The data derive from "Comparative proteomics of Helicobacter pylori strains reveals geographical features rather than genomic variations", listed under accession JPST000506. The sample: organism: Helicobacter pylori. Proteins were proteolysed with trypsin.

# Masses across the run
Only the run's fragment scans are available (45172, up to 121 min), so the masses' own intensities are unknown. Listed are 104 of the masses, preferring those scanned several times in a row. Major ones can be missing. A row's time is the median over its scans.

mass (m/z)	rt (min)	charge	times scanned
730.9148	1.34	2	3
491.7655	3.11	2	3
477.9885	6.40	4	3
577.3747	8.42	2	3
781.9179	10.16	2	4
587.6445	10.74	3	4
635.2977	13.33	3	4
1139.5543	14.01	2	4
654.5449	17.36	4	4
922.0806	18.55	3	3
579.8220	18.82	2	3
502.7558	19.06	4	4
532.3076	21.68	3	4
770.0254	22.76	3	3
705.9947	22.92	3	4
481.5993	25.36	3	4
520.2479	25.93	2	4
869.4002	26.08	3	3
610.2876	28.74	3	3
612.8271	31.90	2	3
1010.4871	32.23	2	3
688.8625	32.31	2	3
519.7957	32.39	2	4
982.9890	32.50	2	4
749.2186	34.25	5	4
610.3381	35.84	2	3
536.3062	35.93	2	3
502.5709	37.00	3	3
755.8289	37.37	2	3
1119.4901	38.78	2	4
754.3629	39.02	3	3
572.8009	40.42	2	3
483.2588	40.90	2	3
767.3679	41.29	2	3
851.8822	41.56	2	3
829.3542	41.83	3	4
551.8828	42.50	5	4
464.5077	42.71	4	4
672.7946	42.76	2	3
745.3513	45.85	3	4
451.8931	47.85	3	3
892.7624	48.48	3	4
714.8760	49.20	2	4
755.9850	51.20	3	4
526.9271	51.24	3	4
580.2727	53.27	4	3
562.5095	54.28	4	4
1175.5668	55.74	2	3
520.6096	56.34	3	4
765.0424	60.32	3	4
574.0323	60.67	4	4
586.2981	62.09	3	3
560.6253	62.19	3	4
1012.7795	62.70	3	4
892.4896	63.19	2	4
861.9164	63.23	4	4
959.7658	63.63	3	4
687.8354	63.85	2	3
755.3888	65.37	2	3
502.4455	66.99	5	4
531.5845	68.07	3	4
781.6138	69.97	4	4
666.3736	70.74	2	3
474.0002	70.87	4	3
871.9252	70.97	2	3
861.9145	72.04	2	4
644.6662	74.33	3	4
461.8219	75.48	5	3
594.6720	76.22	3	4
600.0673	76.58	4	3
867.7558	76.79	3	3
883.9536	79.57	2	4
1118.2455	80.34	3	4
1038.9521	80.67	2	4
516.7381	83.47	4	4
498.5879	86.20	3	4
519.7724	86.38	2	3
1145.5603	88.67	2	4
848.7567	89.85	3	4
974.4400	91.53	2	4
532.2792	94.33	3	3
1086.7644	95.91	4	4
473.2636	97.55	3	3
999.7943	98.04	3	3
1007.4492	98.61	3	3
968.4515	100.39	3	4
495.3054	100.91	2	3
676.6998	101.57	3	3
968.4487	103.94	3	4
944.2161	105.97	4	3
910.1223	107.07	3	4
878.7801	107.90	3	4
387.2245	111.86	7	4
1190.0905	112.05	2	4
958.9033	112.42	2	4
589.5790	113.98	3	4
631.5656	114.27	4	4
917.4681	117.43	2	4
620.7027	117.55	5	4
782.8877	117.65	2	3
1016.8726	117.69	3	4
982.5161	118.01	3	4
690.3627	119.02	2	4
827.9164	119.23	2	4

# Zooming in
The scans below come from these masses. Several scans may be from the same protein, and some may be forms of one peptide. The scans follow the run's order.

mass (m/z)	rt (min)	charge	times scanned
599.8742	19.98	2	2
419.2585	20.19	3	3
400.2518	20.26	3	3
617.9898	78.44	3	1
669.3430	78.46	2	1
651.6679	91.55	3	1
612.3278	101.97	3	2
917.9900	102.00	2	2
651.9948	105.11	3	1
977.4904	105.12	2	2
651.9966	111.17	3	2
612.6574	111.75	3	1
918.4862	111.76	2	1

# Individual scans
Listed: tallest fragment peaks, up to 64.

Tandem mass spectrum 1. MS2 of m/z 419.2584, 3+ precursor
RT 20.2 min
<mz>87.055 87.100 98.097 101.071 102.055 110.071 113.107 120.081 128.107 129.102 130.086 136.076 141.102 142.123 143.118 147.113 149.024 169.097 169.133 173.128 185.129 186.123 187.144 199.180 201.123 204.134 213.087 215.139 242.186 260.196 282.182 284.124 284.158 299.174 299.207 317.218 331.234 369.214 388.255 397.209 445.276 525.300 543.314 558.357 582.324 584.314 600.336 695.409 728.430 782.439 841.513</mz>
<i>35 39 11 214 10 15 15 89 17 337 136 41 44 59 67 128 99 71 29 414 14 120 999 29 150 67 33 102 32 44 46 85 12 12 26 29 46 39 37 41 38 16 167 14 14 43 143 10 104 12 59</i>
Match: TLSIIKPD(cam)ALK [40%] / TLSIIK(cam)PDALK [30%] / other [30%]
Too few site-determining ions to place the modification firmly.
Protein: Nucleoside diphosphate kinase (ndk, A0A0L0Q2U9), if the peptide is right
Identified fragments (top candidate): 147.11 y_1 +K; 260.20 y_2 +L; 331.23 y_3 +A; 600.34 y_5 +PD(cam); 728.43 y_6 +K; 841.51 y_7 +I; 215.14 b_2 +TL; 129.10 y_1-H2O; 130.09 y_1-NH3; 242.19 y_2-H2O; 582.32 y_5-H2O; 284.16 b_3-H2O; 187.14 a_2; 173.13 LS-CO internal; 185.13 AL internal; 201.12 LS internal

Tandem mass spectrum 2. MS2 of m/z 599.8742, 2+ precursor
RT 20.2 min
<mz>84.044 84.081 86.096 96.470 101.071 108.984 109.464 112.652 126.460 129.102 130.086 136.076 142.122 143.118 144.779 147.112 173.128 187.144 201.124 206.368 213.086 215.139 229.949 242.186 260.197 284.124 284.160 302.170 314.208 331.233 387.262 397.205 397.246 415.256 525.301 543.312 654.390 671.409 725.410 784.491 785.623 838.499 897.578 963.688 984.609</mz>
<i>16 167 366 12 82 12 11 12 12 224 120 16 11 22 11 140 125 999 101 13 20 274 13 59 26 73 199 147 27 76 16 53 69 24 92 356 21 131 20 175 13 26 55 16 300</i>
Match: TLSIIKPDALK [99%]
Protein: Nucleoside diphosphate kinase (ndk, A0A0L0Q2U9)
Identified fragments: 147.11 y_1 +K; 260.20 y_2 +L; 331.23 y_3 +A; 543.31 y_5 +PD; 671.41 y_6 +K; 784.49 y_7 +I; 897.58 y_8 +I; 984.61 y_9 +S; 215.14 b_2 +TL; 302.17 b_3 +S; 415.26 b_4 +I; 129.10 y_1-H2O; 130.09 y_1-NH3; 242.19 y_2-H2O; 314.21 y_3-NH3; 525.30 y_5-H2O; 284.16 b_3-H2O; 397.25 b_4-H2O; 187.14 a_2; 387.26 a_4; 173.13 LS-CO internal; 201.12 LS internal; 213.09 PD internal; 284.12 PDA internal; 397.21 PDAL internal; 84.08 immonium K-NH3; 86.10 immonium L/I

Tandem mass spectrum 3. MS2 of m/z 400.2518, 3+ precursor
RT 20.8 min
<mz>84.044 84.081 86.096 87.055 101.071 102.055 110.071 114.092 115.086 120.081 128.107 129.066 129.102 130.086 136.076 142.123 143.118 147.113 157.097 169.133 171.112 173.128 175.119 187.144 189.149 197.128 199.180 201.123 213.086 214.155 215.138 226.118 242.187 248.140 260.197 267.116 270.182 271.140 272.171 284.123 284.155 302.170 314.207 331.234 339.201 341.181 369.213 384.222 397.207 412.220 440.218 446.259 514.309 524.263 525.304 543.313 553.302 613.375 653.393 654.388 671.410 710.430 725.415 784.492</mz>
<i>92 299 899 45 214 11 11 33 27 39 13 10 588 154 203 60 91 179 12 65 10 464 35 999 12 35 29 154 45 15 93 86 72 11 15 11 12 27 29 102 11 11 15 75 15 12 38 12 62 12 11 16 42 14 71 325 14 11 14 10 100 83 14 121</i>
The same neutral mass as scan 2, at another charge. Recurring here: that scan's b_2, b_3, y_1, y_2, y_3, y_5, y_6 and y_7.
Match: TLSIIKPDALK [99%]
Protein: Nucleoside diphosphate kinase (ndk, A0A0L0Q2U9)
Identified fragments: 147.11 y_1 +K; 260.20 y_2 +L; 331.23 y_3 +A; 446.26 y_4 +D; 543.31 y_5 +P; 671.41 y_6 +K; 784.49 y_7 +I; 215.14 b_2 +TL; 302.17 b_3 +S; 129.10 y_1-H2O; 130.09 y_1-NH3; 242.19 y_2-H2O; 314.21 y_3-NH3; 525.30 y_5-H2O; 653.39 y_6-H2O; 197.13 b_2-H2O; 187.14 a_2; 173.13 LS-CO internal; 201.12 LS internal; 213.09 PD internal; 284.12 PDA internal; 341.18 KPD internal; 397.21 PDAL internal; 412.22 KPDA internal; 84.08 immonium K-NH3; 86.10 immonium L/I

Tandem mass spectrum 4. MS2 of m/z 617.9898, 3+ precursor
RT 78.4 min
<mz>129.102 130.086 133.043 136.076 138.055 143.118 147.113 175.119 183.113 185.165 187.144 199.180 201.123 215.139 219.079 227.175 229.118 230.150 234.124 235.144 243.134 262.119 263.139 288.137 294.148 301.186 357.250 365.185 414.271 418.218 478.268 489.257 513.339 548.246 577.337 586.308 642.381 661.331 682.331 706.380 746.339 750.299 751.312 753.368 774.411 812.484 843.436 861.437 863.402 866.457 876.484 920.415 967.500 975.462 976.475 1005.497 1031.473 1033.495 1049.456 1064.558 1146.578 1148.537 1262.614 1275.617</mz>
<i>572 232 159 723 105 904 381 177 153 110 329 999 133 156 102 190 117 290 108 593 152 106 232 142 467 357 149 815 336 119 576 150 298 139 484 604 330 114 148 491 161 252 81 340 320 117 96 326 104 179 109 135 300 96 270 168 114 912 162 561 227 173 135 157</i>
Match: IIDRFESN(deam)GLEVIAM(ox)K [99%]
Protein: Nucleoside diphosphate kinase (ndk, A0A0L0Q2U9)
Identified fragments: 147.11 y_1 +K; 294.15 y_2 +M(ox); 365.19 y_3 +A; 478.27 y_4 +I; 577.34 y_5 +V; 706.38 y_6 +E; 876.48 y_8 +GL; 227.18 b_2 +II; 774.41 b_6; 861.44 b_7 +S; 976.48 b_8 +N(deam); 1033.50 b_9 +G; 1146.58 b_10 +L; 1275.62 b_11 +E; 129.10 y_1-H2O; 130.09 y_1-NH3; 230.15 y_2-CH4SO; 301.19 y_3-CH4SO; 414.27 y_4-CH4SO; 513.34 y_5-CH4SO; 642.38 y_6-CH4SO; 812.48 y_8-CH4SO; 843.44 b_7-H2O; 199.18 a_2; 1005.50 a_9; 548.25 DRFE internal

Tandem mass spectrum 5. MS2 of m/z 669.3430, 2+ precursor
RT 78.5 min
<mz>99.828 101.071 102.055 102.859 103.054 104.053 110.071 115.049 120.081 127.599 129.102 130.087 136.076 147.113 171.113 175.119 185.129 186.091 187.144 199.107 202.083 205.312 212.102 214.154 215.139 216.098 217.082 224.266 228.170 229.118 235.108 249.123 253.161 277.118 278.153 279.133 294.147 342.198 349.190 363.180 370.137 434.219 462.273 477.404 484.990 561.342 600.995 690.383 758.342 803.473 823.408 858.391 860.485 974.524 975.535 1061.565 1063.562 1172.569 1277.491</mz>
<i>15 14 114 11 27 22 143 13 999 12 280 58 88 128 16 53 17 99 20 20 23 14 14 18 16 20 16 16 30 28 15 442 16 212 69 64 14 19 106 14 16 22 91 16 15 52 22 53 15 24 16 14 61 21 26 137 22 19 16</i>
Match: FESNGLEVIAMK [99%]
Protein: Nucleoside diphosphate kinase (ndk, A0A0L0Q2U9)
Identified fragments: 147.11 y_1 +K; 278.15 y_2 +M; 349.19 y_3 +A; 462.27 y_4 +I; 561.34 y_5 +V; 690.38 y_6 +E; 803.47 y_7 +L; 860.49 y_8 +G; 974.52 y_9 +N; 1061.57 y_10 +S; 277.12 b_2 +FE; 129.10 y_1-H2O; 130.09 y_1-NH3; 858.39 b_8-H2O; 249.12 a_2; 171.11 GL internal; 185.13 IA internal; 202.08 SN internal; 217.08 ES internal; 229.12 EV internal; 102.06 immonium E; 104.05 immonium M; 120.08 immonium F; 975.54 y_9 isotope

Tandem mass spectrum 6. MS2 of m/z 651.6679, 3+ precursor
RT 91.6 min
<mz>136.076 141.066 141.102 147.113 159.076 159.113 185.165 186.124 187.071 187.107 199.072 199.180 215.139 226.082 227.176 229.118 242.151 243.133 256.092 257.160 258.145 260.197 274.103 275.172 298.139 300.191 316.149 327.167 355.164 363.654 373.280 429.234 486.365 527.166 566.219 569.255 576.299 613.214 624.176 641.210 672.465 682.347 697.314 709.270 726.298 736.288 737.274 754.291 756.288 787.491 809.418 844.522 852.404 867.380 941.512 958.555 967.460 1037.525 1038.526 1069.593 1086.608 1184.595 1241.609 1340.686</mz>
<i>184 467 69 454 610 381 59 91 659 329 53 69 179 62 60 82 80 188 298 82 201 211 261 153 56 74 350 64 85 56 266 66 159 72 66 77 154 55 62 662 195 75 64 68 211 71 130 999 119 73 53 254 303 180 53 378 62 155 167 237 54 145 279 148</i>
Match: DC(cam)HNNLLQNGDSVILIK [99%]
Protein: PhnA (phnA, O50577)
Identified fragments: 147.11 y_1 +K; 260.20 y_2 +I; 373.28 y_3 +L; 486.37 y_4 +I; 672.47 y_6 +SV; 787.49 y_7 +D; 958.56 y_9 +NG; 1086.61 y_10 +Q; 527.17 b_4; 641.21 b_5 +N; 754.29 b_6 +L; 867.38 b_7 +L; 1069.59 y_10-NH3; 624.18 b_5-NH3; 736.29 b_6-H2O; 613.21 a_5; 726.30 a_6; 300.19 SVI internal
Probable co-eluting peptide: GESVELVGFGKFETAEQK, charge 3, m/z 652.33; its peaks: 187.07 b_2; 274.10 b_3; 275.17 y_2; 576.30 y_5; 852.40 y_7; 1037.53 y_9; 1184.60 y_10; 1241.61 y_11; 1340.69 y_12

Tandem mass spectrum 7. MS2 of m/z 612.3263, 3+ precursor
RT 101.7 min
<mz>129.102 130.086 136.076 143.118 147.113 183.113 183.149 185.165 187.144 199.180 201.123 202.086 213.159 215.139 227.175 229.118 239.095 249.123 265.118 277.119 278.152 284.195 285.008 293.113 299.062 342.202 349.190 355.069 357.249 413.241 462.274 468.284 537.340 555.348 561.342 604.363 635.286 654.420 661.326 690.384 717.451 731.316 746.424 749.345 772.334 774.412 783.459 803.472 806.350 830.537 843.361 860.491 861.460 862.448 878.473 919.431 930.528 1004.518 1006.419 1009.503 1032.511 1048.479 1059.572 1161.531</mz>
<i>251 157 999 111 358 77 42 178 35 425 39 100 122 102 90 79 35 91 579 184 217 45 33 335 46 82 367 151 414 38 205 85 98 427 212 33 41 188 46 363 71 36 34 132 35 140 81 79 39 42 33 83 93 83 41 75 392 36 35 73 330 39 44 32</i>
Relative to scan 5, the neutral mass is about 497.29 Da heavier. Shared peaks include scan 5's y_1, y_2, y_3, y_4, y_5, y_6, y_7 and y_8. Shifted by that mass: that scan's b_2 to 774.41 (b_6 here).
Match: IIDRFESNGLEVIAMK [90%]
Protein: Nucleoside diphosphate kinase (ndk, A0A0L0Q2U9)
Identified fragments: 147.11 y_1 +K; 278.15 y_2 +M; 349.19 y_3 +A; 462.27 y_4 +I; 561.34 y_5 +V; 690.38 y_6 +E; 803.47 y_7 +L; 860.49 y_8 +G; 227.18 b_2 +II; 342.20 b_3 +D; 774.41 b_6 +RFE; 1032.51 b_9 +SNG; 129.10 y_1-H2O; 130.09 y_1-NH3; 199.18 a_2; 746.42 a_6; 1004.52 a_9; 284.20 VIA internal; 413.24 EVIA internal

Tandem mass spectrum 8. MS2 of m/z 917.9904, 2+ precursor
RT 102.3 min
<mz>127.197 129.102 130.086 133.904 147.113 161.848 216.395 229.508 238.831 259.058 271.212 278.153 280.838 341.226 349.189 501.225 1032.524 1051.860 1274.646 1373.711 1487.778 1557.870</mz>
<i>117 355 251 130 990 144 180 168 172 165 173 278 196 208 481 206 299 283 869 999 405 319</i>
Same neutral mass as scan 7, in a different charge state. Recurring here: scan 7's b_9, y_1, y_2 and y_3.
Match: IIDRFESNGLEVIAMK [90%]
Protein: Nucleoside diphosphate kinase (ndk, A0A0L0Q2U9)
Identified fragments: 147.11 y_1 +K; 278.15 y_2 +M; 349.19 y_3 +A; 1032.52 b_9; 1274.65 b_11 +LE; 1373.71 b_12 +V; 129.10 y_1-H2O; 130.09 y_1-NH3

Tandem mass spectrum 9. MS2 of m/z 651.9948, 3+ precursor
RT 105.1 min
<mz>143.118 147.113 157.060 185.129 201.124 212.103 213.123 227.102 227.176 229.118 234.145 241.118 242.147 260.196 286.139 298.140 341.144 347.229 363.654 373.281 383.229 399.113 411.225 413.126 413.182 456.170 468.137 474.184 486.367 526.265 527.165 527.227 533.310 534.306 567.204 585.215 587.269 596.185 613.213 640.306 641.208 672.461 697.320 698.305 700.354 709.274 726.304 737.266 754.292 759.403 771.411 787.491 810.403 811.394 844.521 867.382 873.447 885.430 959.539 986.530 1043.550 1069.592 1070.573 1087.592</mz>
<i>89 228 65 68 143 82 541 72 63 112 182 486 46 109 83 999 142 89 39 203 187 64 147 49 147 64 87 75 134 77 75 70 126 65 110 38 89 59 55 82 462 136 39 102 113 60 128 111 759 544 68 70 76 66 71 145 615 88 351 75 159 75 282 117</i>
Against scan 6, this peptide measures about 0.98 Da heavier. Shared peaks include that scan's b_6, b_7, y_1, y_2, y_3, y_4, y_6 and y_7. Moved by the same mass: that scan's y_9 to 959.54, y_10 to 1087.59.
Match: DC(cam)HNNLLQN(deam)GDSVILIK [90%]
Protein: PhnA (phnA, O50577)
Identified fragments: 147.11 y_1 +K; 260.20 y_2 +I; 373.28 y_3 +L; 486.37 y_4 +I; 672.46 y_6 +SV; 787.49 y_7 +D; 844.52 y_8 +G; 959.54 y_9 +N(deam); 1087.59 y_10 +Q; 413.13 b_3 +DC(cam)H; 527.17 b_4 +N; 641.21 b_5 +N; 754.29 b_6 +L; 867.38 b_7 +L; 1069.59 y_10-H2O; 1070.57 y_10-NH3; 737.27 b_6-NH3; 726.30 b_13-NH3++; 613.21 a_5

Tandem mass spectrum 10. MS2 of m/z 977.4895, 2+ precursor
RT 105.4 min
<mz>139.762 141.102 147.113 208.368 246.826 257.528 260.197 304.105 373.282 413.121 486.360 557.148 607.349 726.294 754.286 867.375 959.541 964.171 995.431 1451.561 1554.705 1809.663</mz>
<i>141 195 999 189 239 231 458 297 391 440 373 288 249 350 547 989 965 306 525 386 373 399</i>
The same neutral mass as scan 9, at another charge and at about the same time. Recurring here: that scan's b_3, b_6, b_7, y_1, y_2, y_3, y_4 and y_9.
Match: DC(cam)HNNLLQN(deam)GDSVILIK [90%]
Protein: PhnA (phnA, O50577)
Identified fragments: 147.11 y_1 +K; 260.20 y_2 +I; 373.28 y_3 +L; 486.36 y_4 +I; 959.54 y_9; 413.12 b_3 +DC(cam)H; 754.29 b_6 +NNL; 867.38 b_7 +L; 995.43 b_8 +Q; 1451.56 b_13-NH3; 726.29 b_13-NH3++

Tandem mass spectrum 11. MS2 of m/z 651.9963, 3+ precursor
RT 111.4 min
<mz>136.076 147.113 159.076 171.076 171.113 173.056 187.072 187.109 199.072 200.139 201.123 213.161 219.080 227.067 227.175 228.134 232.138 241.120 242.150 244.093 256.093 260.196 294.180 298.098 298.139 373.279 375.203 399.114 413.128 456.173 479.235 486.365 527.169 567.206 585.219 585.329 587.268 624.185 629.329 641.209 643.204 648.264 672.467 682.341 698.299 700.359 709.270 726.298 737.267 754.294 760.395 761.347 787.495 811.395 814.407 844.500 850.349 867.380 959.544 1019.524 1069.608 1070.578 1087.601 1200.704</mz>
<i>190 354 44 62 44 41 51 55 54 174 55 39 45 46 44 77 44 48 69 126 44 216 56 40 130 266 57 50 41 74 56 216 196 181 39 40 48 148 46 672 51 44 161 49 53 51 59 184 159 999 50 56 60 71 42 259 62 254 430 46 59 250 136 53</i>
Same neutral mass as scan 10, in a different charge state, but 6 min later. The peaks in common include scan 10's b_3, b_6, b_7, y_1, y_2, y_3, y_4 and y_9.
Match: DC(cam)HNNLLQN(deam)GDSVILIK [99%]
Protein: PhnA (phnA, O50577)
Identified fragments: 147.11 y_1 +K; 260.20 y_2 +I; 373.28 y_3 +L; 486.37 y_4 +I; 672.47 y_6 +SV; 787.50 y_7 +D; 959.54 y_9 +N(deam)G; 1087.60 y_10 +Q; 413.13 b_3 +DC(cam)H; 527.17 b_4 +N; 641.21 b_5 +N; 754.29 b_6 +L; 867.38 b_7 +L; 1070.58 y_10-NH3; 624.19 b_5-NH3; 737.27 b_6-NH3; 850.35 b_7-NH3; 726.30 b_13-NH3++; 173.06 N(deam)G internal; 187.11 SV internal; 200.14 NL-CO internal; 213.16 VI internal; 227.18 LL internal; 228.13 NL internal; 242.15 LQ internal; 244.09 QN(deam) internal; 298.10 C(cam)H internal; 479.24 HNNL internal

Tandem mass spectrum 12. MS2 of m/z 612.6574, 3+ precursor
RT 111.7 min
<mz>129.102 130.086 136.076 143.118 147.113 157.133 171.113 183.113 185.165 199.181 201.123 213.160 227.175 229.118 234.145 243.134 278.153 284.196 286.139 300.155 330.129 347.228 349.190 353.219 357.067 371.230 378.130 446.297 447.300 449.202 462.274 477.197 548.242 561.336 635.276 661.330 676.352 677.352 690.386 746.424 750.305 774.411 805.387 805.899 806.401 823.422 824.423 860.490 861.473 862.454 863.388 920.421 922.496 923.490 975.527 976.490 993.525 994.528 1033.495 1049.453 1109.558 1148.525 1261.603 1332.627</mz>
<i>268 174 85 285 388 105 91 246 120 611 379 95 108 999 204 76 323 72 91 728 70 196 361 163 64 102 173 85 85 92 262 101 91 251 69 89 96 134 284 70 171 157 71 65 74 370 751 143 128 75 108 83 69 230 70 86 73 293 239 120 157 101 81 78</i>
Against scan 8, this peptide measures about 0.98 Da heavier. Recurring here: scan 8's y_1, y_2 and y_3. Moved by the same mass: scan 8's b_9 to 1033.50.
Match: IIDRFESN(deam)GLEVIAMK [98%]
Protein: Nucleoside diphosphate kinase (ndk, A0A0L0Q2U9)
Identified fragments: 147.11 y_1 +K; 278.15 y_2 +M; 349.19 y_3 +A; 462.27 y_4 +I; 690.39 y_6 +EV; 860.49 y_8 +GL; 975.53 y_9 +N(deam); 227.18 b_2 +II; 774.41 b_6; 1033.50 b_9 +SN(deam)G; 129.10 y_1-H2O; 130.09 y_1-NH3; 199.18 a_2; 746.42 a_6; 284.20 VIA internal; 286.14 N(deam)GL internal; 300.16 GLE internal; 548.24 DRFE internal

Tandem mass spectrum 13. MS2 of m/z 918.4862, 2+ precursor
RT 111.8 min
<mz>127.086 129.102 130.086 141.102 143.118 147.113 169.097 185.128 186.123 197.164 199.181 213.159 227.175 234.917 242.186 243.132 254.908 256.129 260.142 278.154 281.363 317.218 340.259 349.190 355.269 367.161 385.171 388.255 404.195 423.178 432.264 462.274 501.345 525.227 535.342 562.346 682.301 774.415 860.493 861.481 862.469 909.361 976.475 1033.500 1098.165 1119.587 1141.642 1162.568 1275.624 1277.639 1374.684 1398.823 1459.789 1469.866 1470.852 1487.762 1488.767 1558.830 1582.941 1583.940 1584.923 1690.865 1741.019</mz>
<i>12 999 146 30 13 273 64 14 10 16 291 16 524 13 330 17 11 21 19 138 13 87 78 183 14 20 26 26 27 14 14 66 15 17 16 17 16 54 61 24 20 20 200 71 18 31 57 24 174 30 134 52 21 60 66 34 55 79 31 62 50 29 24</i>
The same neutral mass as scan 12, at another charge and at about the same time. Recurring here: scan 12's b_2, b_6, b_9, y_1, y_2, y_3, y_4 and y_8.
Match: IIDRFESN(deam)GLEVIAMK [98%]
Protein: Nucleoside diphosphate kinase (ndk, A0A0L0Q2U9)
Identified fragments: 147.11 y_1 +K; 278.15 y_2 +M; 349.19 y_3 +A; 462.27 y_4 +I; 860.49 y_8; 227.18 b_2 +II; 774.42 b_6; 976.48 b_8 +SN(deam); 1033.50 b_9 +G; 1275.62 b_11 +LE; 1374.68 b_12 +V; 1487.76 b_13 +I; 129.10 y_1-H2O; 130.09 y_1-NH3; 260.14 y_2-H2O; 199.18 a_2; 1459.79 a_13; 185.13 IA internal; 213.16 VI internal; 243.13 LE internal; 1488.77 b_13 isotope

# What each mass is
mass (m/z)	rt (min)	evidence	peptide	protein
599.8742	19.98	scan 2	TLSIIKPDALK	ndk
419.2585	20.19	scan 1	TLSIIKPD(cam)ALK (only a guess)	ndk, if the peptide is right
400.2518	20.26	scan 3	TLSIIKPDALK	ndk
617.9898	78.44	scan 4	IIDRFESN(deam)GLEVIAM(ox)K	ndk
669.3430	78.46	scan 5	FESNGLEVIAMK	ndk
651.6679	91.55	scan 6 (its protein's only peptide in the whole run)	DC(cam)HNNLLQNGDSVILIK	phnA (rests on one peptide)
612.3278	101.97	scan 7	IIDRFESNGLEVIAMK	ndk
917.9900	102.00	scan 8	IIDRFESNGLEVIAMK	ndk
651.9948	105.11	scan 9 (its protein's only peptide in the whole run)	DC(cam)HNNLLQN(deam)GDSVILIK	phnA (rests on one peptide)
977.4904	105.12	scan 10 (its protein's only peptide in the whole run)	DC(cam)HNNLLQN(deam)GDSVILIK	phnA (rests on one peptide)
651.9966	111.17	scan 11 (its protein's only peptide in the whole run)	DC(cam)HNNLLQN(deam)GDSVILIK	phnA (rests on one peptide)
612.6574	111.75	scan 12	IIDRFESN(deam)GLEVIAMK	ndk
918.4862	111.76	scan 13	IIDRFESN(deam)GLEVIAMK	ndk

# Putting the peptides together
- Scans 2, 3, 4, 5, 7, 8, 12 and 13: 3 peptides of Nucleoside diphosphate kinase (ndk, A0A0L0Q2U9). These scans cover residues 5-15 and 22-37 of its 137 residues. Scan 1 may belong here too.